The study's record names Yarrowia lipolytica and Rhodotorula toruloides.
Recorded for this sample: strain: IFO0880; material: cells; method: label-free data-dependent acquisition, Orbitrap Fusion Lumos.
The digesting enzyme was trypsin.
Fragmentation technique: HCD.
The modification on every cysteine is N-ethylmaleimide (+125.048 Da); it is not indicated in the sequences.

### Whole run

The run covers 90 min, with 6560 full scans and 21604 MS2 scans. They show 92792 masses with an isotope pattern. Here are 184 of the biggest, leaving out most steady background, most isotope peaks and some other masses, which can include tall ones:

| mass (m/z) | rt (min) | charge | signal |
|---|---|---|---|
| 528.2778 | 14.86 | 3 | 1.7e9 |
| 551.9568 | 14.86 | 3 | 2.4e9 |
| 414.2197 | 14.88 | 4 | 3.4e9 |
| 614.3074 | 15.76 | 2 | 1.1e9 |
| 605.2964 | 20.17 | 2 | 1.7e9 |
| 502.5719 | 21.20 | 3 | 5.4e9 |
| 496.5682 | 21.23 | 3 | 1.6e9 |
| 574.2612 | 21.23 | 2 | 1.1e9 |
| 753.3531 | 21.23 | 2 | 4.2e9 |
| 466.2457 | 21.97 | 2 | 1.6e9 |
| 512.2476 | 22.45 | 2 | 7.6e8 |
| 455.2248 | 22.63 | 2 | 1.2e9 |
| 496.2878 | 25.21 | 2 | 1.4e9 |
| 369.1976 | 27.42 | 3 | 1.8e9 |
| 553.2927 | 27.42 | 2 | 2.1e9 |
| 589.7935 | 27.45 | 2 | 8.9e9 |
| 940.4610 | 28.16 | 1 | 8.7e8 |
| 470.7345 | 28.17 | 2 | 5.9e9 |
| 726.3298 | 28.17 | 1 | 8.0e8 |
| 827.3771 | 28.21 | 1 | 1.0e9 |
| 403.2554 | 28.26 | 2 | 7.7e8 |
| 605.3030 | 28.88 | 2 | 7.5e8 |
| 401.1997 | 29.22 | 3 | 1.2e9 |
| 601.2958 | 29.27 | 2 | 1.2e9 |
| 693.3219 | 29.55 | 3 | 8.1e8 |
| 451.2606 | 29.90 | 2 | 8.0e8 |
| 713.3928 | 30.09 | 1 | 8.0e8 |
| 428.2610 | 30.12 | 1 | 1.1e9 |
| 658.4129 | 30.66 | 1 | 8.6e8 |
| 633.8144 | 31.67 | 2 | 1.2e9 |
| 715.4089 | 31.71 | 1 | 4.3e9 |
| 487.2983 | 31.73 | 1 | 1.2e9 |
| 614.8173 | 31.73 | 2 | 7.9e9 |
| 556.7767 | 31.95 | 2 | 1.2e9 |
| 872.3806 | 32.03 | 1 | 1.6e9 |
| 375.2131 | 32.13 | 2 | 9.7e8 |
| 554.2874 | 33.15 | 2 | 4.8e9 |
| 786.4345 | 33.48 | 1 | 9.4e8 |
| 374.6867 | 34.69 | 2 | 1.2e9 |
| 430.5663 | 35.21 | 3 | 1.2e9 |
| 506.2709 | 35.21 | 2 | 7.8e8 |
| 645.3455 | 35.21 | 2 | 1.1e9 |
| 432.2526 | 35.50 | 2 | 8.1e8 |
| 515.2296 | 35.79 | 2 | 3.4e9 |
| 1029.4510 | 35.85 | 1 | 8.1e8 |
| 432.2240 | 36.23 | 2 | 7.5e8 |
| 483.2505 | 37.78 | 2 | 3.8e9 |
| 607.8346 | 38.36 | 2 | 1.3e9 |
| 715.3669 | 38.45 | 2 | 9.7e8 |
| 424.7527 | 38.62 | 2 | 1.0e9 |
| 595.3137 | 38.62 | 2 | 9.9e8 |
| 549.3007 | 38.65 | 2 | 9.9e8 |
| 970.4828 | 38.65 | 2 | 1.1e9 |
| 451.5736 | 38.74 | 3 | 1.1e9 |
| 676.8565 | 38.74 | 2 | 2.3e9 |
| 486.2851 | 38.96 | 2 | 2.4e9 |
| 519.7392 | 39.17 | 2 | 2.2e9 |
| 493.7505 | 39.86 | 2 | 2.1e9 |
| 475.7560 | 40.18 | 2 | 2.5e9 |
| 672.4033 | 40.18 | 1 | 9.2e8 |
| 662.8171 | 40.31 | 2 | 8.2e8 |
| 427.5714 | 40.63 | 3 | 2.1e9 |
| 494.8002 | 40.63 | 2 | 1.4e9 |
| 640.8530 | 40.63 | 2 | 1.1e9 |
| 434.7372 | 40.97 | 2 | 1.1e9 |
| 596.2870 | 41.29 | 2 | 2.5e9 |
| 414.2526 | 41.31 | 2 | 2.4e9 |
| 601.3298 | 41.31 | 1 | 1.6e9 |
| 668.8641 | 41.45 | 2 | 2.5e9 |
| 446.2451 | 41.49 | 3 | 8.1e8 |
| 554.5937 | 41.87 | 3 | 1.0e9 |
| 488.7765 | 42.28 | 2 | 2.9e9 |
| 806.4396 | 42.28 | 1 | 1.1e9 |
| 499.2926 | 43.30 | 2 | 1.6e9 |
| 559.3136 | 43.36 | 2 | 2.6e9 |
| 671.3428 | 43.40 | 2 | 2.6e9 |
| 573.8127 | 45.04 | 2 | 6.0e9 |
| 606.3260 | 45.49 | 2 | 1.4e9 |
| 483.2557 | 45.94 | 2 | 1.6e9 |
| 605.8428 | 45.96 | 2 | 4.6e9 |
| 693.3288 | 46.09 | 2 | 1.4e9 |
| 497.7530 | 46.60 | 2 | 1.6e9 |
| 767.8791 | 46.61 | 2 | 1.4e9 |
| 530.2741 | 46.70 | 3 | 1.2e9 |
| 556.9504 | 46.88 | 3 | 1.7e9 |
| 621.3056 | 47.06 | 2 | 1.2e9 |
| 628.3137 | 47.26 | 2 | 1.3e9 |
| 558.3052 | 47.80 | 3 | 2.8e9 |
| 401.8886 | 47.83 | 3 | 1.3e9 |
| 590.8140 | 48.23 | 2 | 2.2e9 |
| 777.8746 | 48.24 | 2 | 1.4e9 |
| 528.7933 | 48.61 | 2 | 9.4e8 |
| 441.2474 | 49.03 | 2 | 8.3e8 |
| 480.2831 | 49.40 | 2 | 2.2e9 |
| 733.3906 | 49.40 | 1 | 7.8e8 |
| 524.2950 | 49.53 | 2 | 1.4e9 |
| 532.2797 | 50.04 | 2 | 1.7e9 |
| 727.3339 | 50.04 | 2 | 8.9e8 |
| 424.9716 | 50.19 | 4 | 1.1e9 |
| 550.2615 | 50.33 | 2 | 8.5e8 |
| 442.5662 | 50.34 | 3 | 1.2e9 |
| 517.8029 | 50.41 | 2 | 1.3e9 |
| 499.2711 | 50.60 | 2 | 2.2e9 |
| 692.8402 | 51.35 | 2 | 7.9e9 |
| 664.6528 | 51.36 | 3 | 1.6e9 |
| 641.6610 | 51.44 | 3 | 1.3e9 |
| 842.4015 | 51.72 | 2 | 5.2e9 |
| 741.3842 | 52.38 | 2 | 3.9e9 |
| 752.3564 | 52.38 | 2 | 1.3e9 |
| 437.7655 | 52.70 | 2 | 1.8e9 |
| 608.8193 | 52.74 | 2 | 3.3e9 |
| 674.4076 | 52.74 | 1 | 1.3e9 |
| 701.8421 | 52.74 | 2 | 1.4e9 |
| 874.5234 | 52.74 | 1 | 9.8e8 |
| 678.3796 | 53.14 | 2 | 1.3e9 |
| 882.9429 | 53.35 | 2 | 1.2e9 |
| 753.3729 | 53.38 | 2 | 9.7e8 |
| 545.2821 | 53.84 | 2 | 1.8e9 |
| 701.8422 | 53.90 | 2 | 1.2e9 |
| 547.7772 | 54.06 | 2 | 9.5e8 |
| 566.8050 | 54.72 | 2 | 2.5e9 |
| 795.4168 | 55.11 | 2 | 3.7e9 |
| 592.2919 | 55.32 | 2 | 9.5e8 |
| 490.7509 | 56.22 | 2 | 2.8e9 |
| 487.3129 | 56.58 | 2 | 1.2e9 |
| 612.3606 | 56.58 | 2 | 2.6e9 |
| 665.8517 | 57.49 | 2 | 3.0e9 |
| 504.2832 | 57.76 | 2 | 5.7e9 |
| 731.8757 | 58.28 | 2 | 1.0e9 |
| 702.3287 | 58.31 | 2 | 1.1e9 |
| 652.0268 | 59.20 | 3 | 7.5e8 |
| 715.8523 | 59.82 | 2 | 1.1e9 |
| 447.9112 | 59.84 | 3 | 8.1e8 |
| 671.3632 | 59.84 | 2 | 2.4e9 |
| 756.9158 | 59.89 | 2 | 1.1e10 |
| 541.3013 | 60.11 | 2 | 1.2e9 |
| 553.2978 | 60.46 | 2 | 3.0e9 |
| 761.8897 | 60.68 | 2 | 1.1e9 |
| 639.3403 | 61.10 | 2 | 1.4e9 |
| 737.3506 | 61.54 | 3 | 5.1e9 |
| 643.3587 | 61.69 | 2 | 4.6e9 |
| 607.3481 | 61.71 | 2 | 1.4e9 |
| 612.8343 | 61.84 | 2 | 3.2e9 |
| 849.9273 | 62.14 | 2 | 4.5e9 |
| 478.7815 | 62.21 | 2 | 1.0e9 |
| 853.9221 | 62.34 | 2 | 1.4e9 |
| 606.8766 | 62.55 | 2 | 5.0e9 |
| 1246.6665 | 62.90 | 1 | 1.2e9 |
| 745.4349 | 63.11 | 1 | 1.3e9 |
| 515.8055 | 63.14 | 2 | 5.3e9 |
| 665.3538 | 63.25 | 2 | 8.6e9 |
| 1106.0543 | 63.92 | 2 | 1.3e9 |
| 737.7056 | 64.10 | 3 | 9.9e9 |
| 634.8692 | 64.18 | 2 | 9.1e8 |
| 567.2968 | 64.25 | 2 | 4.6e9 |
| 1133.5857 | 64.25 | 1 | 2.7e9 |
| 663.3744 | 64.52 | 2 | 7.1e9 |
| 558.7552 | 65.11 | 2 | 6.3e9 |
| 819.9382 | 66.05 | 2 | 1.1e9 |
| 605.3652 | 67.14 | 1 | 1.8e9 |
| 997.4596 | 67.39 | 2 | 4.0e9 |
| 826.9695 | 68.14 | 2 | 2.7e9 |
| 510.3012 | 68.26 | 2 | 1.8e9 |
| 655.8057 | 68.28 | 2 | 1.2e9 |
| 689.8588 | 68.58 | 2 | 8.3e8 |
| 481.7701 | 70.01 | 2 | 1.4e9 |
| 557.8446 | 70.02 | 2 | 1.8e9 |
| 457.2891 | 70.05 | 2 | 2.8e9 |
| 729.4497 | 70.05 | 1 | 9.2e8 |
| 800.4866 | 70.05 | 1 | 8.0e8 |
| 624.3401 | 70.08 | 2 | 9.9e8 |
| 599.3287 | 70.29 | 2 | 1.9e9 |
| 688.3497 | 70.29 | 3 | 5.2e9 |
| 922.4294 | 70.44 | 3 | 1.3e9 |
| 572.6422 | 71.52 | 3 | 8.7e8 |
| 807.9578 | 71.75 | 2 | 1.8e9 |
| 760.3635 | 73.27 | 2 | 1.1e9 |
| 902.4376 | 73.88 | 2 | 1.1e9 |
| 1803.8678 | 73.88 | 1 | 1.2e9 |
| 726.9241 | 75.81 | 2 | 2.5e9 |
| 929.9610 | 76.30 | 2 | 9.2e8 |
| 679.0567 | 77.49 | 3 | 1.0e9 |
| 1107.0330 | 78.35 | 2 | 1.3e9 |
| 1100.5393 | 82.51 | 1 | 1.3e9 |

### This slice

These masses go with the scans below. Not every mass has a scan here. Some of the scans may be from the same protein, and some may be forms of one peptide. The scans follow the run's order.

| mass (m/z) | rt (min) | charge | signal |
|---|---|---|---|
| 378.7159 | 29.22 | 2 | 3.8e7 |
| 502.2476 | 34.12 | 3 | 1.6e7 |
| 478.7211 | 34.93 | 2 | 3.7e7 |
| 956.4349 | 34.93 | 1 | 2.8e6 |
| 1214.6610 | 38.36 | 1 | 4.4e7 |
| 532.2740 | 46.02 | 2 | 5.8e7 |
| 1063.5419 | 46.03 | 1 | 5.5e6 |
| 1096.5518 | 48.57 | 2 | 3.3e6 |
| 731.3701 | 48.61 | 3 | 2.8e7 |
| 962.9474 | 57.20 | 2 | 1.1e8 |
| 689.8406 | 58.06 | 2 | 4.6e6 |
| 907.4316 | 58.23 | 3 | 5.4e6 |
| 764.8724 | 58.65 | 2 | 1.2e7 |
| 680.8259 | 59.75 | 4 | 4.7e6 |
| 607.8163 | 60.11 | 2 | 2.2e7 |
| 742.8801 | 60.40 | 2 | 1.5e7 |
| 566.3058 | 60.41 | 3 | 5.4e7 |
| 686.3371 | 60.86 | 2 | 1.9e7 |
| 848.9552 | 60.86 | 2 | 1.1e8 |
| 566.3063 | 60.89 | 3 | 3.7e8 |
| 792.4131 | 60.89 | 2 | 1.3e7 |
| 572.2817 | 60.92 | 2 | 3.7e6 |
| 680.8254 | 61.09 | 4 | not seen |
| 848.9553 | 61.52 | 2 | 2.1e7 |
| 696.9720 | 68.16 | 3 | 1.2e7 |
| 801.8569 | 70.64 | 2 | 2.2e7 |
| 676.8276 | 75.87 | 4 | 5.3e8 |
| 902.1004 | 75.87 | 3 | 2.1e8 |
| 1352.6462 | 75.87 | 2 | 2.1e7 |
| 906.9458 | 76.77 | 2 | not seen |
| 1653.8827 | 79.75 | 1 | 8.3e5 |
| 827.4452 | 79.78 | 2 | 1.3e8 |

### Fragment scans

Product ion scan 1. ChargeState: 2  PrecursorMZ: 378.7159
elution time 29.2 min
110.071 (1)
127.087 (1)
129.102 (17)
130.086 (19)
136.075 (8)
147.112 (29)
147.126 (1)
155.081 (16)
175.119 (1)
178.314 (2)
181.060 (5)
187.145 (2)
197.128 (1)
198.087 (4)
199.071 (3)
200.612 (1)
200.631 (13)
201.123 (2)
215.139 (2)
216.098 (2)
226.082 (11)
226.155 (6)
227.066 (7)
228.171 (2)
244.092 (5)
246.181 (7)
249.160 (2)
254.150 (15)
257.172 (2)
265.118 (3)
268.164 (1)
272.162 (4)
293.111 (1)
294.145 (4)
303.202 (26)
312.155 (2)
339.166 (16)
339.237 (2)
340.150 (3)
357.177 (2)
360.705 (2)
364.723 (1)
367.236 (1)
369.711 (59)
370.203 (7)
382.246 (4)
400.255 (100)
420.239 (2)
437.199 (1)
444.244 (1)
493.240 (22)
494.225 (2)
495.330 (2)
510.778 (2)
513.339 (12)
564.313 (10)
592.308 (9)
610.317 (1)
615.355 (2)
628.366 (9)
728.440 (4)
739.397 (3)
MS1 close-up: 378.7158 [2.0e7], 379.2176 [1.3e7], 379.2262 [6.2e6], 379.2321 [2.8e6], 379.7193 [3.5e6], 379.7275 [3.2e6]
Ion assignments:
mz,ion
147.112,y1
246.181,y2
303.202,y3
400.255,y4
200.631,y4²⁺
513.339,y5
257.172,y5²⁺
628.366,y6
244.092,b2
357.177,b3
610.317,b6
129.102,y1-H2O
130.086,y1-NH3
228.171,y2-H2O
382.246,y4-H2O
226.082,b2-H2O
227.066,b2-NH3
339.166,b3-H2O
340.150,b3-NH3
437.199,b4-NH3
493.240,b5-H2O
494.225,b5-NH3
592.308,b6-H2O
216.098,a2
369.711,precursor-H2O²⁺
370.203,precursor-NH3²⁺
127.087,internal PG-CO
155.081,internal PG
254.150,internal PGV
268.164,internal LPG
367.236,internal LPGV
Hits:
#1 QDLPGVK (confidence 99%)

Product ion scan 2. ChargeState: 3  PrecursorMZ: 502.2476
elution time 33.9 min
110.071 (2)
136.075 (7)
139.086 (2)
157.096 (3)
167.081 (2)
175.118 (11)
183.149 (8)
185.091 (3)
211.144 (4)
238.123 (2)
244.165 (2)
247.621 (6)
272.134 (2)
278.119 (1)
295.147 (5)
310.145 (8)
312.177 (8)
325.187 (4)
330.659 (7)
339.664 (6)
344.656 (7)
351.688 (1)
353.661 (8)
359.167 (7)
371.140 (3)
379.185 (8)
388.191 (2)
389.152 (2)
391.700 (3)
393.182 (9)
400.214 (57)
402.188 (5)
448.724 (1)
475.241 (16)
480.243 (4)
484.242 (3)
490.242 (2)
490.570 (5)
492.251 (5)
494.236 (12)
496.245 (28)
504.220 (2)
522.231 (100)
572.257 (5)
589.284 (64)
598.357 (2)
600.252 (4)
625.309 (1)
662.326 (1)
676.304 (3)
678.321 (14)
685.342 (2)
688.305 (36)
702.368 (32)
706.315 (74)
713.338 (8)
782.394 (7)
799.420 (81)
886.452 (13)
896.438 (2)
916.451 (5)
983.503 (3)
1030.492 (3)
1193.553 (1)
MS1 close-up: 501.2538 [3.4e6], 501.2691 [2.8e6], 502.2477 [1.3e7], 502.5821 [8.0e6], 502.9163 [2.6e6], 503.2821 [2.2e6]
Ion assignments:
mz,ion
175.118,y1
312.177,y2
475.241,y3
238.123,y3²⁺
589.284,y4
295.147,y4²⁺
702.368,y5
351.688,y5²⁺
799.420,y6
400.214,y6²⁺
886.452,y7
983.503,y8
492.251,y8²⁺
272.134,b2
359.167,b3
522.231,b4
310.145,b5²⁺
706.315,b6
353.661,b6²⁺
402.188,b7²⁺
916.451,b8
1030.492,b9
1193.553,b10
572.257,y4-NH3
685.342,y5-NH3
782.394,y6-NH3
391.700,y6-NH3²⁺
504.220,b4-H2O
688.305,b6-H2O
344.656,b6-H2O²⁺
393.182,b7-H2O²⁺
494.236,a4
678.321,a6
496.245,precursor-H2O³⁺
157.096,internal PS-CO
167.081,internal PS-H2O
183.149,internal PL-CO
185.091,internal PS
211.144,internal PL
325.187,internal PLN
625.309,internal PLNYH
110.071,immonium H
136.075,immonium Y
Hits:
#1 RDSYPSPLNYHR (confidence 99%)

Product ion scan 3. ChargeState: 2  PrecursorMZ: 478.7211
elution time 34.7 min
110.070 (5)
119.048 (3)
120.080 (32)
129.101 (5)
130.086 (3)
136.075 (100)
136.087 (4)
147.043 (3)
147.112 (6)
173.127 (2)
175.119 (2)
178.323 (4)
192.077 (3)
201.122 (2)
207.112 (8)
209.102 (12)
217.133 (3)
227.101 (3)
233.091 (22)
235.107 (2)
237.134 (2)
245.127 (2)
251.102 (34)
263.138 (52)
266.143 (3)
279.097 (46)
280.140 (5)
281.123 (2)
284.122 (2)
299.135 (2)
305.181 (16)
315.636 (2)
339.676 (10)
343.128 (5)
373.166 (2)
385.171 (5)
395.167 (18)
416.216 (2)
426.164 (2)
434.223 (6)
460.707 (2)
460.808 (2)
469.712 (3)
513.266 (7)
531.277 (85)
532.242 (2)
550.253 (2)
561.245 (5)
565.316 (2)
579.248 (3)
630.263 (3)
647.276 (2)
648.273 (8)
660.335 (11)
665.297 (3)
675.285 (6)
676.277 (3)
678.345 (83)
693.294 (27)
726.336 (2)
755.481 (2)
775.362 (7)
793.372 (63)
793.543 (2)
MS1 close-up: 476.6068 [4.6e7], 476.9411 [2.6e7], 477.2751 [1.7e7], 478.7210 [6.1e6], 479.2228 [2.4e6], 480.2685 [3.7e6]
Ion assignments:
mz,ion
147.112,y1
305.181,y3
434.223,y4
531.277,y5
266.143,y5²⁺
678.345,y6
339.676,y6²⁺
793.372,y7
279.097,b2
426.164,b3
129.101,y1-H2O
130.086,y1-NH3
416.216,y4-H2O
209.102,y4-NH3²⁺
513.266,y5-H2O
660.335,y6-H2O
775.362,y7-H2O
251.102,a2
469.712,precursor-H2O²⁺
217.133,internal FP-CO
227.101,internal PE
245.127,internal FP
284.122,internal PEG
385.171,internal PEGT
120.080,immonium F
136.075,immonium Y
Hits:
#1 YDFPEGTK (confidence 95%)

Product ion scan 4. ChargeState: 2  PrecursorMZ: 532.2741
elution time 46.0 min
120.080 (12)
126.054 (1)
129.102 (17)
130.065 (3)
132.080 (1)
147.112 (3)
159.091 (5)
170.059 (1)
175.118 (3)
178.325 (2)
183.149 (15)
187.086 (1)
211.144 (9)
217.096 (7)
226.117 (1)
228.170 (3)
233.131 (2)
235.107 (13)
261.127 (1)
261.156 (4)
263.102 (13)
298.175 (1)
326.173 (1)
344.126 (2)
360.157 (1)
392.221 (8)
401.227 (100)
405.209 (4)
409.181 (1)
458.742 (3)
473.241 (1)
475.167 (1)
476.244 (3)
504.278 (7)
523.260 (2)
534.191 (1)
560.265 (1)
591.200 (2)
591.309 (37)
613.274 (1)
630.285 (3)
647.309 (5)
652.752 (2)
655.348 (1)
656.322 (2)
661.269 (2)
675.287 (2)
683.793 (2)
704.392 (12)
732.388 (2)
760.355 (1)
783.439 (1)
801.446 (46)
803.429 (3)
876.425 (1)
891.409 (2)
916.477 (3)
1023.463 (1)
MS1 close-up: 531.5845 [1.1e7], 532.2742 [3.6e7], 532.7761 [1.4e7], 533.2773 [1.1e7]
Ion assignments:
mz,ion
147.112,y1
261.156,y2
504.278,y5
591.309,y6
704.392,y7
801.446,y8
401.227,y8²⁺
916.477,y9
458.742,y9²⁺
263.102,b2
360.157,b3
473.241,b4
560.265,b5
129.102,y1-H2O
783.439,y8-H2O
392.221,y8-H2O²⁺
235.107,a2
183.149,internal PL-CO
211.144,internal PL
298.175,internal PLS
326.173,internal DPL
120.080,immonium F
Hits:
#1 FDPLSGSVNK (confidence 99%)

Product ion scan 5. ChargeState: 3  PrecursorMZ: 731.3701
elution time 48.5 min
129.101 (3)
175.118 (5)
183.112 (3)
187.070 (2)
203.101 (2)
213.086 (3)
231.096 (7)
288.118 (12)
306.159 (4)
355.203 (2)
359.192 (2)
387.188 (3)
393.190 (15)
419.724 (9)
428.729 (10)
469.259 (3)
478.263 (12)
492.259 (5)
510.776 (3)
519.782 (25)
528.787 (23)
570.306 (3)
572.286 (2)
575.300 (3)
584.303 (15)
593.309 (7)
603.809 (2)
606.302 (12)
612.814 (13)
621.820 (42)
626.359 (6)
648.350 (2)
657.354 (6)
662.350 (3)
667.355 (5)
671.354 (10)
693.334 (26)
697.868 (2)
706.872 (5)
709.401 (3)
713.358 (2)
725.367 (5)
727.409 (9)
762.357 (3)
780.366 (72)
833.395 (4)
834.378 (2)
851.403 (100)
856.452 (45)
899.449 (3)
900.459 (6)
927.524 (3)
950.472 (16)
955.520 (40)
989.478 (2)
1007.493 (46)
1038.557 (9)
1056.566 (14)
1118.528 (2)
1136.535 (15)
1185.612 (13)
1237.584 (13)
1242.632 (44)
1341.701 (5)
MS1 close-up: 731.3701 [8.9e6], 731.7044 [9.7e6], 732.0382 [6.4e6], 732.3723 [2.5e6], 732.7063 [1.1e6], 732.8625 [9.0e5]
Ion assignments:
mz,ion
175.118,y1
306.159,y2
393.190,y3
492.259,y4
606.302,y5
693.334,y6
780.366,y7
851.403,y8
950.472,y9
1007.493,y10
1136.535,y11
1237.584,y12
626.359,b6
727.409,b7
856.452,b8
428.729,b8²⁺
955.520,b9
478.263,b9²⁺
1056.566,b10
528.787,b10²⁺
1185.612,b11
593.309,b11²⁺
1242.632,b12
621.820,b12²⁺
1341.701,b13
671.354,b13²⁺
706.872,b14²⁺
900.459,b18²⁺
762.357,y7-H2O
833.395,y8-H2O
834.378,y8-NH3
989.478,y10-H2O
1118.528,y11-H2O
709.401,b7-H2O
355.203,b7-H2O²⁺
419.724,b8-H2O²⁺
469.259,b9-H2O²⁺
1038.557,b10-H2O
519.782,b10-H2O²⁺
584.303,b11-H2O²⁺
612.814,b12-H2O²⁺
662.350,b13-H2O²⁺
697.868,b14-H2O²⁺
927.524,a9
725.367,precursor-H2O³⁺
187.070,internal EG
203.101,internal TE-CO
213.086,internal TE-H2O
231.096,internal TE
288.118,internal TEG
387.188,internal VTEG
Hits:
#1 RPLSTATEVTEGVASSNVSMR (confidence 99%)

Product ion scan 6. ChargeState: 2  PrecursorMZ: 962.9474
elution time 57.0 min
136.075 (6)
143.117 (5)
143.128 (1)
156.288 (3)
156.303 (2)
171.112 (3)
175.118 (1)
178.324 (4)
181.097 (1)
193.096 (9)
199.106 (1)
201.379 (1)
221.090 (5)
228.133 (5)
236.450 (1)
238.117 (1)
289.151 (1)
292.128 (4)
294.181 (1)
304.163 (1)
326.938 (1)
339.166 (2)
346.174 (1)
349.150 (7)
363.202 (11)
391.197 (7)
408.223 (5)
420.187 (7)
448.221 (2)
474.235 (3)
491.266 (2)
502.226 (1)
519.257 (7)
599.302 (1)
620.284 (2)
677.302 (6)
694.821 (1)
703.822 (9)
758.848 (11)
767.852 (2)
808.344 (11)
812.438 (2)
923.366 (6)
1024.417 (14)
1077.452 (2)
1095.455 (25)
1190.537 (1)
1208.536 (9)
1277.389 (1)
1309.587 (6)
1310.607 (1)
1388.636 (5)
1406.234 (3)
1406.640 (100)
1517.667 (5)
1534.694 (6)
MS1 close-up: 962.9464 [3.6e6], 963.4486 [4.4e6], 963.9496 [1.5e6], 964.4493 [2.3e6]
Ion assignments:
mz,ion
175.118,y1
304.163,y2
620.284,y5
677.302,y6
808.344,y7
923.366,y8
1024.417,y9
1095.455,y10
1208.536,y11
1309.587,y12
1406.640,y13
703.822,y13²⁺
1534.694,y14
767.852,y14²⁺
171.112,b2
228.133,b3
391.197,b4
519.257,b5
1077.452,y10-H2O
1190.537,y11-H2O
1388.636,y13-H2O
694.821,y13-H2O²⁺
1517.667,y14-NH3
758.848,y14-H2O²⁺
502.226,b5-NH3
812.438,b8-H2O
143.117,a2
363.202,a4
181.097,internal PT-H2O
193.096,internal GY-CO
199.106,internal PT
221.090,internal GY
292.128,internal YQ
349.150,internal GYQ
448.221,internal VGYQ
599.302,internal PTLATD
136.075,immonium Y
Hits:
#1 AVGYQPTLATDMGGMQER (confidence 99%)

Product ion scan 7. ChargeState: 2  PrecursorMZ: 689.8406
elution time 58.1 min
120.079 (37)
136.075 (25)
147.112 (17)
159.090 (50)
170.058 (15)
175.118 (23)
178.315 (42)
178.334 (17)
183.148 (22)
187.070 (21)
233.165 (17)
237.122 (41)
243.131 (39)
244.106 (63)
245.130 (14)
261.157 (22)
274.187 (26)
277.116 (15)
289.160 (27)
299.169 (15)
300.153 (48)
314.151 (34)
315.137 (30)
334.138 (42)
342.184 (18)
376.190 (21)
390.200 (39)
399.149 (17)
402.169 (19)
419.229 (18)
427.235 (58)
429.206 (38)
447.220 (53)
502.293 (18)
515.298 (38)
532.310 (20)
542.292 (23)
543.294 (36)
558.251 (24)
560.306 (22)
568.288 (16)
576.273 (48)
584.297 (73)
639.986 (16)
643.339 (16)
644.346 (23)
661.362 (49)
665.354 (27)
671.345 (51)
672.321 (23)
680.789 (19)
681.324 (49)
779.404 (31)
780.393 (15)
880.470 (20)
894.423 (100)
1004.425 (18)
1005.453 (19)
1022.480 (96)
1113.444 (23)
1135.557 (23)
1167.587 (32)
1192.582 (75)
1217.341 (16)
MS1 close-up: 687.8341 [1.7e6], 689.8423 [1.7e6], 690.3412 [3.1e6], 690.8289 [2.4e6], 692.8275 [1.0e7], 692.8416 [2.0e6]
Ion assignments:
mz,ion
175.118,y1
274.187,y2
502.293,y4
665.354,y5
779.404,y6
390.200,y6²⁺
894.423,y7
1022.480,y8
1135.557,y9
568.288,y9²⁺
1192.582,y10
244.106,b2
1005.453,y8-NH3
681.324,precursor-NH3²⁺
299.169,internal GIQ
136.075,immonium Y
159.090,immonium W
Hits:
#1 WGIQDNYEVVR (confidence 99%)

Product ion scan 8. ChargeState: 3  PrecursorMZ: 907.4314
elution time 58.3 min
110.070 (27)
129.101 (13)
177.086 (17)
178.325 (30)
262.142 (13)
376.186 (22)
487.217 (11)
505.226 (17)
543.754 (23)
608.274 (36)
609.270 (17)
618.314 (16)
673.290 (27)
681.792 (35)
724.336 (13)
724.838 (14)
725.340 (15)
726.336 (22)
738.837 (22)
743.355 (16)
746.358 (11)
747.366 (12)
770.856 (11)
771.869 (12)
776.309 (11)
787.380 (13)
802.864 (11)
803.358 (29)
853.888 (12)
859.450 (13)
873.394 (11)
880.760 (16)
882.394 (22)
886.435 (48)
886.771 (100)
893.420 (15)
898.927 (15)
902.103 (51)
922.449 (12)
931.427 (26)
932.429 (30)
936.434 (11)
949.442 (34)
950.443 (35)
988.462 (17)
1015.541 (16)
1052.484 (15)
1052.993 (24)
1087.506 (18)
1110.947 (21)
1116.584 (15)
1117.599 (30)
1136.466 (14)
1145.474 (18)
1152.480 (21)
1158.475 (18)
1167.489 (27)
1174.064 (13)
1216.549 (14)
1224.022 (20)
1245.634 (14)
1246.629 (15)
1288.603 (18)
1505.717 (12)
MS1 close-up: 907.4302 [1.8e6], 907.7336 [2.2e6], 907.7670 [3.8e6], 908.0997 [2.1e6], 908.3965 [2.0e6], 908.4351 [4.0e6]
Ion assignments:
mz,ion
262.142,y2
376.186,y3
505.226,y4
618.314,y5
746.358,y6
859.450,y7
1015.541,y9
1116.584,y10
1245.634,y11
886.435,y15²⁺
673.290,b6
949.442,b8
543.754,b9²⁺
608.274,b10²⁺
681.792,b11²⁺
802.864,b13²⁺
931.427,b16²⁺
129.101,y1-H2O
487.217,y4-H2O
932.429,b8-NH3
110.070,immonium H
950.443,b8 M+1
1246.629,y11 M+1
Hits:
#1 TREGNDLYHEM(+15.99)IETGVIQLENDK (confidence 99%)

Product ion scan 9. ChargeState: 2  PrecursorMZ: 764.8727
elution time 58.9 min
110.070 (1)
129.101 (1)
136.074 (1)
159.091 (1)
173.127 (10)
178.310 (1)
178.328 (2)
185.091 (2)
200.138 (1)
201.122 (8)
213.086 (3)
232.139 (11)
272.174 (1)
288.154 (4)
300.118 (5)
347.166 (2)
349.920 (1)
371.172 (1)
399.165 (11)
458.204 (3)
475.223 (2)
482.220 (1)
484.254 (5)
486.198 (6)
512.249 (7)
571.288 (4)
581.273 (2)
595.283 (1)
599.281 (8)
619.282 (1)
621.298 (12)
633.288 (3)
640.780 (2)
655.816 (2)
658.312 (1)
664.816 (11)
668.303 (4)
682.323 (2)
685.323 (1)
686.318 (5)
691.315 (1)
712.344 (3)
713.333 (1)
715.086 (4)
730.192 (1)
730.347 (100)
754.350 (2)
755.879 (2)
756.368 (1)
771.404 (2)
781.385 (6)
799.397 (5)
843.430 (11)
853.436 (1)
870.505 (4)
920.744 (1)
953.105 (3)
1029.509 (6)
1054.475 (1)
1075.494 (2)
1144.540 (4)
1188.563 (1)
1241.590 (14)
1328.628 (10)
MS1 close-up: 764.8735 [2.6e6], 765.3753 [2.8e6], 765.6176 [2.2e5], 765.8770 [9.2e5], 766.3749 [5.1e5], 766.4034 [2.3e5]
Ion assignments:
mz,ion
232.139,y2
347.166,y3
475.223,y5
633.288,y7
730.347,y8
843.430,y9
1029.509,y10
1144.540,y11
1241.590,y12
621.298,y12²⁺
1328.628,y13
664.816,y13²⁺
201.122,b2
288.154,b3
686.318,b6
799.397,b7
458.204,y5-NH3
712.344,y8-H2O
655.816,y13-H2O²⁺
482.220,b5-H2O
668.303,b6-H2O
781.385,b7-H2O
173.127,a2
771.404,a7
756.368,precursor-NH3²⁺
185.091,internal SP
213.086,internal PD
300.118,internal SPD
399.165,internal PDW
486.198,internal SPDW
512.249,internal PDWI
159.091,immonium W
Hits:
#1 TVSPDWIPGTGAN(+0.98)GR (confidence 99%)

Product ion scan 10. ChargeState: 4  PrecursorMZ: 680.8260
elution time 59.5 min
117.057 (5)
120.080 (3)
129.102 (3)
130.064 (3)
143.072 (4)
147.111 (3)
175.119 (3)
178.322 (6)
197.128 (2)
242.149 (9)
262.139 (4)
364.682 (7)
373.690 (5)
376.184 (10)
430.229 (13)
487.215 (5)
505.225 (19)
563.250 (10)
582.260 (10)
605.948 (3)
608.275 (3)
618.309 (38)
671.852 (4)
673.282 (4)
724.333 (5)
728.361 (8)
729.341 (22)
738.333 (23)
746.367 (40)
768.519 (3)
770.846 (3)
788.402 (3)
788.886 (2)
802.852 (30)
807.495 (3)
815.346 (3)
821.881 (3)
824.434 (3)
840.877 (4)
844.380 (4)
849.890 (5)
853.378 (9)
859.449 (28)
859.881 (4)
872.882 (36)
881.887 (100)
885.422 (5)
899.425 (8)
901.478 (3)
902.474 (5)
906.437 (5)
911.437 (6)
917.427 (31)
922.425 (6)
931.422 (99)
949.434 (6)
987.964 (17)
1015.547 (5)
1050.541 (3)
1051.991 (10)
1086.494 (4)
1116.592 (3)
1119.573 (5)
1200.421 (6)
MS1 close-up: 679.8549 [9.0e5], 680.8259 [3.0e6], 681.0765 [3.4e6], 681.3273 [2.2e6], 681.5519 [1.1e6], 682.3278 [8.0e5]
The same neutral mass as scan 8, at another charge. Shared peaks include scan 8's y2, y3, y4, y5, y6, y7, y9 and y10.
Ion assignments:
mz,ion
147.111,y1
262.139,y2
376.184,y3
505.225,y4
618.309,y5
746.367,y6
373.690,y6²⁺
859.449,y7
430.229,y7²⁺
1015.547,y9
1116.592,y10
673.282,b6
949.434,b8
1086.494,b9
608.275,b10²⁺
738.333,b12²⁺
802.852,b13²⁺
853.378,b14²⁺
881.887,b15²⁺
931.422,b16²⁺
987.964,b17²⁺
1051.991,b18²⁺
129.102,y1-H2O
487.215,y4-H2O
728.361,y6-H2O
729.341,y6-NH3
364.682,y6-H2O²⁺
844.380,b14-H2O²⁺
872.882,b15-H2O²⁺
922.425,b16-H2O²⁺
242.149,internal IQ
Hits:
#1 TREGNDLYHEM(+15.99)IETGVIQLENDK (confidence 99%)

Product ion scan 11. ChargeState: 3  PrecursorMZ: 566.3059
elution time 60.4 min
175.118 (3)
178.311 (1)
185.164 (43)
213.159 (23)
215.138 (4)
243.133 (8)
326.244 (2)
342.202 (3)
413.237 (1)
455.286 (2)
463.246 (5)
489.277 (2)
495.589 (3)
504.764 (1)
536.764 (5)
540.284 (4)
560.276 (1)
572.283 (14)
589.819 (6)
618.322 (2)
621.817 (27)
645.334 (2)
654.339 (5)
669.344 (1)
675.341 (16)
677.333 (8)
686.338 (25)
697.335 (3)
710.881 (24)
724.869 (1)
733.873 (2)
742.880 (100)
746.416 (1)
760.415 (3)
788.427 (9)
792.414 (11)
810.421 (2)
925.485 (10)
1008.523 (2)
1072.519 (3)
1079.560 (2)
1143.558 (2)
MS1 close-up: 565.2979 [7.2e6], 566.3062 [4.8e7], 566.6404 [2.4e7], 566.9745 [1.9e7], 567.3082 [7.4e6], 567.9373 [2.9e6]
Ion assignments:
mz,ion
175.118,y1
489.277,y4
618.322,y5
675.341,y6
788.427,y7
925.485,y8
463.246,y8²⁺
1072.519,y9
536.764,y9²⁺
1143.558,y10
572.283,y10²⁺
621.817,y11²⁺
686.338,y12²⁺
742.880,y13²⁺
495.589,y13³⁺
792.414,y14²⁺
213.159,b2
326.244,b3
455.286,b4
1008.523,y9-CH4SO
504.764,y9-CH4SO²⁺
1079.560,y10-CH4SO
540.284,y10-CH4SO²⁺
589.819,y11-CH4SO²⁺
654.339,y12-CH4SO²⁺
677.333,y12-H2O²⁺
710.881,y13-CH4SO²⁺
733.873,y13-H2O²⁺
760.415,y14-CH4SO²⁺
185.164,a2
215.138,internal LE-CO
243.133,internal LE
342.202,internal VLE
413.237,internal LEVA
Hits:
#1 LVLEVAM(+15.99)HLGENTVR (confidence 99%)

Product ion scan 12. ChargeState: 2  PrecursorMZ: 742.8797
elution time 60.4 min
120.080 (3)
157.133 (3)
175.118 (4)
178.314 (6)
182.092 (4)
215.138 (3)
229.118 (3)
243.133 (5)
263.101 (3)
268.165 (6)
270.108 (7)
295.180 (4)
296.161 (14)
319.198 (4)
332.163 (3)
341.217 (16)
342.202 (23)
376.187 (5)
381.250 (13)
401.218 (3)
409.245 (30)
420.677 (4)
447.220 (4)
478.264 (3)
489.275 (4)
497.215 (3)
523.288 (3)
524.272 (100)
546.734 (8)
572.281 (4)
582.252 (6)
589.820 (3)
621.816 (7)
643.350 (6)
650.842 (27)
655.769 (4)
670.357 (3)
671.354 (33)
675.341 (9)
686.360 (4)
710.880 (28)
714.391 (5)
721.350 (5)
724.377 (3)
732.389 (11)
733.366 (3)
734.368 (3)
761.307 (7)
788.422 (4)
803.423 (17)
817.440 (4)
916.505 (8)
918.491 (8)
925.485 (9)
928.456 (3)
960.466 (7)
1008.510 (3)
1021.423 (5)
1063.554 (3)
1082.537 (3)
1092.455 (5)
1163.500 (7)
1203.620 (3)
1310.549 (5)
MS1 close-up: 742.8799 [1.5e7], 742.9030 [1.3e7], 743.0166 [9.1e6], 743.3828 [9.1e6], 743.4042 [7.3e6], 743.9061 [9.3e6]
Relative to scan 11, this peptide measures about 212.15 Da lighter. The two peak together, so the shorter may have broken off the longer in the ion source. Recurring here: scan 11's y1, y4, y6, y7, y8, y10²⁺ and y11²⁺. Shifted by that mass: that scan's b4 to 243.133 (b2 here).
Ion assignments:
mz,ion
175.118,y1
489.275,y4
675.341,y6
788.422,y7
925.485,y8
572.281,y10²⁺
621.816,y11²⁺
243.133,b2
342.202,b3
589.820,y11-CH4SO²⁺
215.138,a2
710.880,precursor-CH4SO²⁺
734.368,precursor-NH3²⁺
Hits:
#1 LEVAM(+15.99)HLGENTVR (confidence 90%)

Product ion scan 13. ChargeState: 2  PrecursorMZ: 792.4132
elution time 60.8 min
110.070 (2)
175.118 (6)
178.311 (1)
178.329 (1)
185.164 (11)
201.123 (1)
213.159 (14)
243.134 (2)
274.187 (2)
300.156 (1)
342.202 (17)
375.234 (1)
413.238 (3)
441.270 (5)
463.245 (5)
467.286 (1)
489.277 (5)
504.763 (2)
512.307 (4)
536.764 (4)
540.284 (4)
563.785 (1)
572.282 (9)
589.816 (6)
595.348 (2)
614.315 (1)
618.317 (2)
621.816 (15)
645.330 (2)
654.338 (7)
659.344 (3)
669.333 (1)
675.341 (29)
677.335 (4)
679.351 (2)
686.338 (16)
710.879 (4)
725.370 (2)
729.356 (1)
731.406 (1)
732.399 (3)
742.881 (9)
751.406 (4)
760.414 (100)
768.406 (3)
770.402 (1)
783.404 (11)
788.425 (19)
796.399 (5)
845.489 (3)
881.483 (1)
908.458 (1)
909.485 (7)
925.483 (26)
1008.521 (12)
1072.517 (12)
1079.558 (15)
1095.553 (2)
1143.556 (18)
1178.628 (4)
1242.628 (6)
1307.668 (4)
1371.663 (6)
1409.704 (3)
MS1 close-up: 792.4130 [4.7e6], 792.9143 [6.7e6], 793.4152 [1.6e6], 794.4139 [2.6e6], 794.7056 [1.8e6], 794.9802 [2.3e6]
Relative to scan 12, this peptide measures about 99.07 Da heavier. Shared peaks include that scan's y1, y4, y6, y7, y8, y10²⁺ and y11²⁺. Shifted by that mass: that scan's b2 to 342.202 (b3 here), b3 to 441.270 (b4 here).
Ion assignments:
mz,ion
175.118,y1
274.187,y2
375.234,y3
489.277,y4
618.317,y5
675.341,y6
788.425,y7
925.483,y8
463.245,y8²⁺
1072.517,y9
536.764,y9²⁺
1143.556,y10
572.282,y10²⁺
1242.628,y11
621.816,y11²⁺
1371.663,y12
686.338,y12²⁺
742.881,y13²⁺
213.159,b2
342.202,b3
441.270,b4
512.307,b5
659.344,b6
796.399,b7
909.485,b8
1095.553,b10
1409.704,b13
908.458,y8-NH3
1008.521,y9-CH4SO
504.763,y9-CH4SO²⁺
1079.558,y10-CH4SO
540.284,y10-CH4SO²⁺
1178.628,y11-CH4SO
589.816,y11-CH4SO²⁺
1307.668,y12-CH4SO
654.338,y12-CH4SO²⁺
677.335,y12-H2O²⁺
710.879,y13-CH4SO²⁺
595.348,b6-CH4SO
732.399,b7-CH4SO
845.489,b8-CH4SO
185.164,a2
768.406,a7
881.483,a8
760.414,precursor-CH4SO²⁺
783.404,precursor-H2O²⁺
201.123,internal TV
243.134,internal LE
300.156,internal EVA
413.238,internal LEVA
110.070,immonium H
Hits:
#1 VLEVAM(+15.99)HLGENTVR (confidence 99%)

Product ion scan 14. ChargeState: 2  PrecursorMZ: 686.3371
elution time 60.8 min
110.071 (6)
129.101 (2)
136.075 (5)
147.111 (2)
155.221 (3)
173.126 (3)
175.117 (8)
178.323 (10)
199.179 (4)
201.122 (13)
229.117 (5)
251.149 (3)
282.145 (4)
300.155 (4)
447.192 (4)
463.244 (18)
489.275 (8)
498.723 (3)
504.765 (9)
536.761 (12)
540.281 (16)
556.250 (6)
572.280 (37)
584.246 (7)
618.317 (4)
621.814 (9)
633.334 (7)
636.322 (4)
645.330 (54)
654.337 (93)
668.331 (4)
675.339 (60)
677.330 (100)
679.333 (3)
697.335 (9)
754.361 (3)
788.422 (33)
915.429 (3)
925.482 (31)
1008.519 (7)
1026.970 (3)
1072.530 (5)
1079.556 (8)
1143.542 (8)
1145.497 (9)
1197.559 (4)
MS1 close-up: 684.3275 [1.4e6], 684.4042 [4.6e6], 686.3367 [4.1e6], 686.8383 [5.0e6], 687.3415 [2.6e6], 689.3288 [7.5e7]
Relative to scan 12, the neutral mass is about 113.09 Da lighter. Recurring here: that scan's y1, y4, y6, y7, y8, y10²⁺ and y11²⁺. Moved by the same mass: that scan's b3 to 229.117 (b2 here).
Ion assignments:
mz,ion
175.117,y1
489.275,y4
618.317,y5
675.339,y6
788.422,y7
925.482,y8
463.244,y8²⁺
1072.530,y9
536.761,y9²⁺
1143.542,y10
572.280,y10²⁺
621.814,y11²⁺
229.117,b2
300.155,b3
447.192,b4
584.246,b5
697.335,b6
754.361,b7
1197.559,b11
1008.519,y9-CH4SO
504.765,y9-CH4SO²⁺
1079.556,y10-CH4SO
540.281,y10-CH4SO²⁺
282.145,b3-H2O
633.334,b6-CH4SO
201.122,a2
556.250,a5
654.337,precursor-CH4SO²⁺
677.330,precursor-H2O²⁺
251.149,internal HL
110.071,immonium H
Hits:
#1 EVAM(+15.99)HLGENTVR (confidence 99%)

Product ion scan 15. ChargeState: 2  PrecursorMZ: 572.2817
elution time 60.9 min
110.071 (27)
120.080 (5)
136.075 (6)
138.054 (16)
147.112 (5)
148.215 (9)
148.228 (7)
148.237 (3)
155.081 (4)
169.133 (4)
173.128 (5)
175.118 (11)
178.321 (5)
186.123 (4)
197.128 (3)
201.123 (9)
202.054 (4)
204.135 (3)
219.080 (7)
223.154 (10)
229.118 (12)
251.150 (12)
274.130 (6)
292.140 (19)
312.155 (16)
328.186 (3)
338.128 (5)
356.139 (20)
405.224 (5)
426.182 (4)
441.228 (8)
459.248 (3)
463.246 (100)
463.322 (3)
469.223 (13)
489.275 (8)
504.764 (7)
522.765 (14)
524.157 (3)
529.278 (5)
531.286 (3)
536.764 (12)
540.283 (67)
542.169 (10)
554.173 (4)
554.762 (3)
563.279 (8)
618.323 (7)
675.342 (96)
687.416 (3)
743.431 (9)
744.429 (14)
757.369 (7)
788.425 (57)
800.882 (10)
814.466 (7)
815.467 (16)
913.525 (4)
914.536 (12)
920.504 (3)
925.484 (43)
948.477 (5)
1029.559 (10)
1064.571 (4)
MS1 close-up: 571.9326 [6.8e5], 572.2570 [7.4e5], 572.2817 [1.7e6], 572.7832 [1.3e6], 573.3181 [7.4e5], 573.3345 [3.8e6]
Compared with scan 14, this peptide measures about 228.11 Da lighter. The peaks in common include that scan's y1, y4, y5, y6, y7, y8, y8²⁺ and y9²⁺. Moved by the same mass: scan 14's b4 to 219.080 (b2 here), b5 to 356.139 (b3 here), b6 to 469.223 (b4 here).
Ion assignments:
mz,ion
175.118,y1
489.275,y4
618.323,y5
675.342,y6
788.425,y7
925.484,y8
463.246,y8²⁺
536.764,y9²⁺
219.080,b2
356.139,b3
469.223,b4
504.764,y9-CH4SO²⁺
155.081,b2-CH4SO
292.140,b3-CH4SO
338.128,b3-H2O
405.224,b4-CH4SO
441.228,a4
540.283,precursor-CH4SO²⁺
563.279,precursor-H2O²⁺
173.128,internal TV-CO
201.123,internal TV
223.154,internal HL-CO
251.150,internal HL
110.071,immonium H
Hits:
#1 AM(+15.99)HLGENTVR (confidence 99%)

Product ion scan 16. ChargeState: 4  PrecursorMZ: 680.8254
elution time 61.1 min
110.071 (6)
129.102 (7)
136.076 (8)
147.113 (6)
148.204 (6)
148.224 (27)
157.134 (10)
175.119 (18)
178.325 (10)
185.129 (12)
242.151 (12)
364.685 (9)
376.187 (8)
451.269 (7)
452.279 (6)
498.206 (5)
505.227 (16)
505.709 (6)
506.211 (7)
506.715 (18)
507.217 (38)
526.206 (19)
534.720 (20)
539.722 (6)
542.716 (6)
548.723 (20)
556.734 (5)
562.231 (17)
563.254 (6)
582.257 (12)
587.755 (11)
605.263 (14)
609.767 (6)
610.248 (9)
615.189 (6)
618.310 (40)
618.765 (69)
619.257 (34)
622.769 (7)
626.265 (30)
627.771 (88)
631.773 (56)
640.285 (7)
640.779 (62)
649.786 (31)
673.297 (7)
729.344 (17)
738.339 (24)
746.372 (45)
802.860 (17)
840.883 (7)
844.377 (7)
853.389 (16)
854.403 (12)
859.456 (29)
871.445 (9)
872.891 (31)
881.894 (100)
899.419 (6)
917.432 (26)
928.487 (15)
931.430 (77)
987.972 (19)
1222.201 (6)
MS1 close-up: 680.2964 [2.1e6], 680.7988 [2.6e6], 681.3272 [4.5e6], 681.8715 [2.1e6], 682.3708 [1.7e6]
The same neutral mass as scan 8, in a different charge state, but 3 min later. Recurring here: that scan's b6, b13²⁺, b16²⁺, y3, y4, y5, y6 and y7.
Ion assignments:
mz,ion
147.113,y1
376.187,y3
505.227,y4
618.310,y5
746.372,y6
859.456,y7
673.297,b6
738.339,b12²⁺
802.860,b13²⁺
853.389,b14²⁺
881.894,b15²⁺
931.430,b16²⁺
987.972,b17²⁺
129.102,y1-H2O
729.344,y6-NH3
364.685,y6-H2O²⁺
844.377,b14-H2O²⁺
872.891,b15-H2O²⁺
110.071,immonium H
136.076,immonium Y
Hits:
#1 TREGNDLYHEM(+15.99)IETGVIQLENDK (confidence 99%)

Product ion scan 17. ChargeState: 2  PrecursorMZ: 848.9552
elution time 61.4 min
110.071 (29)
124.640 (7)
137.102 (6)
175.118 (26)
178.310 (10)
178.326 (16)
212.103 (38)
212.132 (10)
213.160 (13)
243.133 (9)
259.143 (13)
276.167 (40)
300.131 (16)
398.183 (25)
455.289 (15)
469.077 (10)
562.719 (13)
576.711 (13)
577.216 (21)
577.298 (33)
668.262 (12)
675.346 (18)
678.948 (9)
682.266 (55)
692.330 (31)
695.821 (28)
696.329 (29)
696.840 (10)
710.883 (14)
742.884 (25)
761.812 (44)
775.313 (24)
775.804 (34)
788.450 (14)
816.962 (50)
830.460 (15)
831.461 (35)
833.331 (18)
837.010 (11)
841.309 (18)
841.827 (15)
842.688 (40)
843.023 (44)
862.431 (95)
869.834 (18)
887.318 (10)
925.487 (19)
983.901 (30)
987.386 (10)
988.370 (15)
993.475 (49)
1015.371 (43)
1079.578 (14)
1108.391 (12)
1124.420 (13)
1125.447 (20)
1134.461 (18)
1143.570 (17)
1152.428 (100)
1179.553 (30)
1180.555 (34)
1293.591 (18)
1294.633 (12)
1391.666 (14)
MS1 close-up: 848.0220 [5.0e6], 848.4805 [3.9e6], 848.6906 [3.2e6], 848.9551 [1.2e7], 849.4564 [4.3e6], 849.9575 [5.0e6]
Same neutral mass as scan 11, in a different charge state. Recurring here: that scan's b2, b4, y1, y6, y8, y10 and y13²⁺.
Ion assignments:
mz,ion
175.118,y1
675.346,y6
925.487,y8
1143.570,y10
742.884,y13²⁺
213.160,b2
455.289,b4
1079.578,b10
710.883,y13-CH4SO²⁺
816.962,precursor-CH4SO²⁺
110.071,immonium H
Hits:
#1 LVLEVAM(+15.99)HLGENTVR (confidence 90%)
Apparently also in the isolation window: CSGCREEHPNWMGIDATETR, 3+, precursor 848.02. Ions: y2 276.167, y5 577.298, y8 862.431, y9 993.475, b7 1015.371, b8 1152.428, y10 1179.553, y11 1293.591

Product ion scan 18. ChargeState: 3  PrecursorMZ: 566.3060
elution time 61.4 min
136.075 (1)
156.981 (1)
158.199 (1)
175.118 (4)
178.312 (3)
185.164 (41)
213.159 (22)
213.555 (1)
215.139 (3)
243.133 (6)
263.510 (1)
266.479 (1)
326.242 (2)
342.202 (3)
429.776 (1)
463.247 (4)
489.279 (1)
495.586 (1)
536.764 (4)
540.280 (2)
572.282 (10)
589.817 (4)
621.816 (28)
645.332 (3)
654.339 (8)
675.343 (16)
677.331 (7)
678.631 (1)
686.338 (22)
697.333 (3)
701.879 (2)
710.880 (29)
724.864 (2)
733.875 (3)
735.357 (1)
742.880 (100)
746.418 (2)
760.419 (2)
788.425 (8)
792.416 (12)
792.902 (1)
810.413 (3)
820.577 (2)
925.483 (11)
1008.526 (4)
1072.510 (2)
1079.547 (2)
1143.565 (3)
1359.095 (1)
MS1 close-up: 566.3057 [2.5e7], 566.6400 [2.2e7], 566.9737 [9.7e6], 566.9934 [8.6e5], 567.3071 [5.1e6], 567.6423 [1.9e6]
The same precursor as scan 11. The peaks in common include scan 11's y9²⁺, y10, y10²⁺, y11²⁺, y12²⁺, y13²⁺, y13³⁺ and y14²⁺.
Ion assignments:
mz,ion
175.118,y1
489.279,y4
675.343,y6
788.425,y7
925.483,y8
463.247,y8²⁺
1072.510,y9
536.764,y9²⁺
1143.565,y10
572.282,y10²⁺
621.816,y11²⁺
686.338,y12²⁺
742.880,y13²⁺
495.586,y13³⁺
792.416,y14²⁺
213.159,b2
326.242,b3
1008.526,y9-CH4SO
540.280,y10-CH4SO²⁺
589.817,y11-CH4SO²⁺
654.339,y12-CH4SO²⁺
677.331,y12-H2O²⁺
710.880,y13-CH4SO²⁺
733.875,y13-H2O²⁺
760.419,y14-CH4SO²⁺
185.164,a2
215.139,internal LE-CO
243.133,internal LE
342.202,internal VLE
Hits:
#1 LVLEVAM(+15.99)HLGENTVR (confidence 99%)

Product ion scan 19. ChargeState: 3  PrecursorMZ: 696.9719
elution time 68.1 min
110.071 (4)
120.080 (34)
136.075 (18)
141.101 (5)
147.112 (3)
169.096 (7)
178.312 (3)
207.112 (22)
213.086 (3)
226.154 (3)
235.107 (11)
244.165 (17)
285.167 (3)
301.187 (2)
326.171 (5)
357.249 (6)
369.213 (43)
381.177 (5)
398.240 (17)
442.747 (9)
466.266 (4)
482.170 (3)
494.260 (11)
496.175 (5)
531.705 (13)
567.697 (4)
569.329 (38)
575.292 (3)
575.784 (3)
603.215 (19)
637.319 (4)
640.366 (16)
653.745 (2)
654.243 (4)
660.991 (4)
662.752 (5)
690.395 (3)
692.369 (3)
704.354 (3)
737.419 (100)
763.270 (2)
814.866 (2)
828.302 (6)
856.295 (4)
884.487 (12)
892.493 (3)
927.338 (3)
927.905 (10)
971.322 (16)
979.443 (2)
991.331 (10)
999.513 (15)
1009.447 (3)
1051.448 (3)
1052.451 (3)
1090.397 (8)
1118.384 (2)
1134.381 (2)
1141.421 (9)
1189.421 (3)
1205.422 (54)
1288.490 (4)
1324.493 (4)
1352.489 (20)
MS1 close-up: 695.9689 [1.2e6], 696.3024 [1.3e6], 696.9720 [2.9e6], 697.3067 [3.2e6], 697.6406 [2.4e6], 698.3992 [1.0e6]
Ion assignments:
mz,ion
147.112,y1
244.165,y2
357.249,y3
569.329,y5
285.167,y5²⁺
640.366,y6
737.419,y7
369.213,y7²⁺
884.487,y8
442.747,y8²⁺
999.513,y9
927.905,y15²⁺
235.107,b2
763.270,b6
991.331,b7
1090.397,b8
1205.422,b9
603.215,b9²⁺
1352.489,b10
226.154,y2-H2O
1141.421,b9-CH4SO
1288.490,b10-CH4SO
207.112,a2
1324.493,a10
141.101,internal PA-CO
169.096,internal PA
213.086,internal PD
326.171,internal PDL
381.177,internal PAPD
494.260,internal PAPDL
110.071,immonium H
120.080,immonium F
136.075,immonium Y
Hits:
#1 AYDEHM(+15.99)CVDFPAPDLPK (confidence 99%)

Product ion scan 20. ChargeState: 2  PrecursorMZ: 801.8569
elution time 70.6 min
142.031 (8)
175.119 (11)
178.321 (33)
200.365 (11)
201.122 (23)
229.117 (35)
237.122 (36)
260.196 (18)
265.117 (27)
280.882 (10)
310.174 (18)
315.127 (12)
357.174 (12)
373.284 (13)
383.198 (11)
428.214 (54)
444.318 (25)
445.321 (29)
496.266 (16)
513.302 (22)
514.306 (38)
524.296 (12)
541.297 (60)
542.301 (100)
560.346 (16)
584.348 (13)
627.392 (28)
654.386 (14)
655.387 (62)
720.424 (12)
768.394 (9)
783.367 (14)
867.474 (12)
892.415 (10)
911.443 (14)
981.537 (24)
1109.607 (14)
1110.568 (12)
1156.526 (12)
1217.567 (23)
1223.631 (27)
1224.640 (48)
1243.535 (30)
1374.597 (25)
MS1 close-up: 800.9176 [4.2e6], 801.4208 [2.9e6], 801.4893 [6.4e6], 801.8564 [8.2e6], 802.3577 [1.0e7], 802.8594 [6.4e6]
Ion assignments:
mz,ion
310.174,y2
783.367,y5
911.443,y6
1156.526,y8
1243.535,y9
1374.597,y10
229.117,b2
201.122,a2
Hits:
#1 VEMSNMQTWWYK (confidence 90%)

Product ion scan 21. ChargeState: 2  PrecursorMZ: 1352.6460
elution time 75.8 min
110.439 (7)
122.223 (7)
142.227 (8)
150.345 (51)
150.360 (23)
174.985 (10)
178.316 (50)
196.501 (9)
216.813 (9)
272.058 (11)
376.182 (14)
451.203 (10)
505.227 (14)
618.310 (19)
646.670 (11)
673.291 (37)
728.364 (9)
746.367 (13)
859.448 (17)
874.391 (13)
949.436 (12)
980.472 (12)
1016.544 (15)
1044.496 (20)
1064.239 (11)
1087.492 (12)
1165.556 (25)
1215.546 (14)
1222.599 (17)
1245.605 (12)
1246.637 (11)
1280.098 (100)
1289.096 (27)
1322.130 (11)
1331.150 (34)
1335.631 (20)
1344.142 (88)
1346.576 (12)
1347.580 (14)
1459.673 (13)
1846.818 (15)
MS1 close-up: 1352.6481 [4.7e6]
Compared with scan 8, this peptide measures about 15.99 Da lighter. Shared peaks include scan 8's b6, b8, y3, y4, y5, y6 and y7.
Ion assignments:
mz,ion
376.182,y3
505.227,y4
618.310,y5
746.367,y6
859.448,y7
673.291,b6
949.436,b8
1215.546,b10
1346.576,b11
1459.673,b12
728.364,y6-H2O
1344.142,precursor-NH3²⁺
1347.580,b11 M+1
Hits:
#1 TREGNDLYHEMIETGVIQLENDK (confidence 90%)

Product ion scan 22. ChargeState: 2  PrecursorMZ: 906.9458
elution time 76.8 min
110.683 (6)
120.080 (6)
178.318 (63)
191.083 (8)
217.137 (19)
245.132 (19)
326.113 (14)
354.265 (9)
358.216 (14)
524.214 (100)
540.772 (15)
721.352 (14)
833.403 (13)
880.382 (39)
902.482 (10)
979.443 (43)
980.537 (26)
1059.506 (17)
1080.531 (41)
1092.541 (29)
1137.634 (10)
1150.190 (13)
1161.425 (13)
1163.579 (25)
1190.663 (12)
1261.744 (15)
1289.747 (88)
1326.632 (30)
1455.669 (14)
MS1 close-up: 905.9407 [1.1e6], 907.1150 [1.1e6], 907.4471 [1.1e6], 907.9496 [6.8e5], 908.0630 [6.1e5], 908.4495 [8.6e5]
Ion assignments:
mz,ion
880.382,y8
979.443,y9
1092.541,y10
1163.579,y11
1326.632,y12
1455.669,y13
245.132,b2
358.216,b3
721.352,b6
217.137,a2
Hits:
#1 MILEYAIVNQMDTSGK (confidence 90%)

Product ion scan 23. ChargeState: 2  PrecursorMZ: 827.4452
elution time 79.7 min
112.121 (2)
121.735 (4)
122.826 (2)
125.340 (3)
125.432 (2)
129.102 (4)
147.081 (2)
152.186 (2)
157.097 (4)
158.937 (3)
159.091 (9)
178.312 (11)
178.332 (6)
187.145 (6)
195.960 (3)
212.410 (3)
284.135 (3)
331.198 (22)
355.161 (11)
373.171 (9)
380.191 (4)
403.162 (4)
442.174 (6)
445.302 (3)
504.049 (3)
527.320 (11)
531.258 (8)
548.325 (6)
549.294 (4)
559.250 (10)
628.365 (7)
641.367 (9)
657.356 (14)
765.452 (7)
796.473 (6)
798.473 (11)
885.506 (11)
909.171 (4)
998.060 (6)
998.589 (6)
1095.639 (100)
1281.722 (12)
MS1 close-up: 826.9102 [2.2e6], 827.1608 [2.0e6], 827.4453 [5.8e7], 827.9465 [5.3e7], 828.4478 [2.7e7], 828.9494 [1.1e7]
Ion assignments:
mz,ion
331.198,y3
527.320,y5
628.365,y6
798.473,y8
885.506,y9
998.589,y10
1095.639,y11
548.325,y11²⁺
1281.722,y12
641.367,y12²⁺
157.097,b2
373.171,b4
559.250,b5
355.161,b4-H2O
129.102,a2
531.258,a5
403.162,internal SEW
159.091,immonium W
Hits:
#1 GVSEWPLSGLTPVPSK (confidence 99%)

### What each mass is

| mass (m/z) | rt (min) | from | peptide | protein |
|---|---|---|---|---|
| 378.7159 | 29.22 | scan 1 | QDLPGVK | FGENESH: predicted gene_2.382 protein (A0A0K3C9N9) |
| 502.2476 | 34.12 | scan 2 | RDSYPSPLNYHR | Methionine aminopeptidase (A0A2T0A7N9) |
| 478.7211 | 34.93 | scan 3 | YDFPEGTK | Methionine aminopeptidase (A0A2T0A7N9) |
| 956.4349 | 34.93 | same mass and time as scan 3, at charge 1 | YDFPEGTK | Methionine aminopeptidase (A0A2T0A7N9) |
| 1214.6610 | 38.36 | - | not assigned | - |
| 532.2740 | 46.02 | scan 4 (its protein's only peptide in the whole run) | FDPLSGSVNK | rRNA biogenesis protein RRP36 (A0A061B7A5) (rests on one peptide) |
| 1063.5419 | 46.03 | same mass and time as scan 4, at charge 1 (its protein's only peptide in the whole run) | FDPLSGSVNK | rRNA biogenesis protein RRP36 (A0A061B7A5) (rests on one peptide) |
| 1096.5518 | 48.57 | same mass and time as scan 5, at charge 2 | RPLSTATEVTEGVASSNVSMR | non-specific serine/threonine protein kinase (A0A0K3CNL3) |
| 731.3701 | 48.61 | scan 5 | RPLSTATEVTEGVASSNVSMR | non-specific serine/threonine protein kinase (A0A0K3CNL3) |
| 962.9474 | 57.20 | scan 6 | AVGYQPTLATDMGGMQER | ATP synthase subunit beta (A0A061BL56) |
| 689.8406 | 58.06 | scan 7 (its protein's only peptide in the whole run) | WGIQDNYEVVR | Casein kinase II subunit alpha (A0A2S9ZZV8) (rests on one peptide) |
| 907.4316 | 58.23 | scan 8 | TREGNDLYHEM(+15.99)IETGVIQLENDK | ATP synthase subunit beta (A0A061BL56) |
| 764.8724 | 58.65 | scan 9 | TVSPDWIPGTGAN(+0.98)GR | FGENESH: predicted gene_2.382 protein (A0A0K3C9N9) |
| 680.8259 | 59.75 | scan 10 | TREGNDLYHEM(+15.99)IETGVIQLENDK | ATP synthase subunit beta (A0A061BL56) |
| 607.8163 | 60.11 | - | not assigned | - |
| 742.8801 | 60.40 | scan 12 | LEVAM(+15.99)HLGENTVR | ATP synthase subunit beta (A0A061BL56) |
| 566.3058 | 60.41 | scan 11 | LVLEVAM(+15.99)HLGENTVR | ATP synthase subunit beta (A0A061BL56) |
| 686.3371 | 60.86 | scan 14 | EVAM(+15.99)HLGENTVR | ATP synthase subunit beta (A0A061BL56) |
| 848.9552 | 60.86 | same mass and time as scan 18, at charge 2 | LVLEVAM(+15.99)HLGENTVR | ATP synthase subunit beta (A0A061BL56) |
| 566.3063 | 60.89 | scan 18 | LVLEVAM(+15.99)HLGENTVR | ATP synthase subunit beta (A0A061BL56) |
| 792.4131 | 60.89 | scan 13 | VLEVAM(+15.99)HLGENTVR | ATP synthase subunit beta (A0A061BL56) |
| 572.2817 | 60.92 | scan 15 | AM(+15.99)HLGENTVR | ATP synthase subunit beta (A0A061BL56) |
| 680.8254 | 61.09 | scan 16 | TREGNDLYHEM(+15.99)IETGVIQLENDK | ATP synthase subunit beta (A0A061BL56) |
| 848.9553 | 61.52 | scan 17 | LVLEVAM(+15.99)HLGENTVR | ATP synthase subunit beta (A0A061BL56) |
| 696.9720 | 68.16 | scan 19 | AYDEHM(+15.99)CVDFPAPDLPK | RHTO0S06e04368g1_1 (A0A061B210) |
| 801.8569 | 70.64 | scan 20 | VEMSNMQTWWYK | BY PROTMAP: gi|472586536|gb|EMS24055.1| ATP-dependent DNA helicase Hrp3 [Rhodosporidium toruloides NP11] gi|647397939|emb|CDR41387.1| RHTO0S06e01398g1_1 [Rhodosporidium toruloides] (A0A0K3C841) |
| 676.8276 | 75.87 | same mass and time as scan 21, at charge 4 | TREGNDLYHEMIETGVIQLENDK | ATP synthase subunit beta (A0A061BL56) |
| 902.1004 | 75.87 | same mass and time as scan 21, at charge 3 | TREGNDLYHEMIETGVIQLENDK | ATP synthase subunit beta (A0A061BL56) |
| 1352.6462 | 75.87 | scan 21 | TREGNDLYHEMIETGVIQLENDK | ATP synthase subunit beta (A0A061BL56) |
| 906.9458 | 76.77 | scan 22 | MILEYAIVNQMDTSGK | BY PROTMAP: gi|472586536|gb|EMS24055.1| ATP-dependent DNA helicase Hrp3 [Rhodosporidium toruloides NP11] gi|647397939|emb|CDR41387.1| RHTO0S06e01398g1_1 [Rhodosporidium toruloides] (A0A0K3C841) |
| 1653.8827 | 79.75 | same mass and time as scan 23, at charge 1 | GVSEWPLSGLTPVPSK | FGENESH: predicted gene_2.382 protein (A0A0K3C9N9) |
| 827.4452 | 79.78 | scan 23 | GVSEWPLSGLTPVPSK | FGENESH: predicted gene_2.382 protein (A0A0K3C9N9) |

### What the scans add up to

- Scans 1, 9 and 23: 3 peptides of FGENESH: predicted gene_2.382 protein (FGENESH: predicted gene_2.382, A0A0K3C9N9). These scans cover residues 40-61 and 179-194 of its 296 residues.
- Scans 2 and 3: 2 peptides of Methionine aminopeptidase (AAT19DRAFT_15609, A0A2T0A7N9). These scans cover residues 90-97 and 214-225 of its 437 residues.
- Scans 6, 8, 10, 11, 12, 13, 14, 15, 16, 17, 18 and 21: 7 peptides of ATP synthase subunit beta (RHTO0S_15e02234g, A0A061BL56). These scans cover residues 103-117, 248-270 and 336-353 of its 539 residues.
- Scans 20 and 22: 2 peptides of BY PROTMAP: gi|472586536|gb|EMS24055.1| ATP-dependent DNA helicase Hrp3 [Rhodosporidium toruloides NP11] gi|647397939|emb|CDR41387.1| RHTO0S06e01398g1_1 [Rhodosporidium toruloides] (FGENESH: predicted gene_2.58, A0A0K3C841). These scans cover residues 740-751 and 951-966 of its 1636 residues.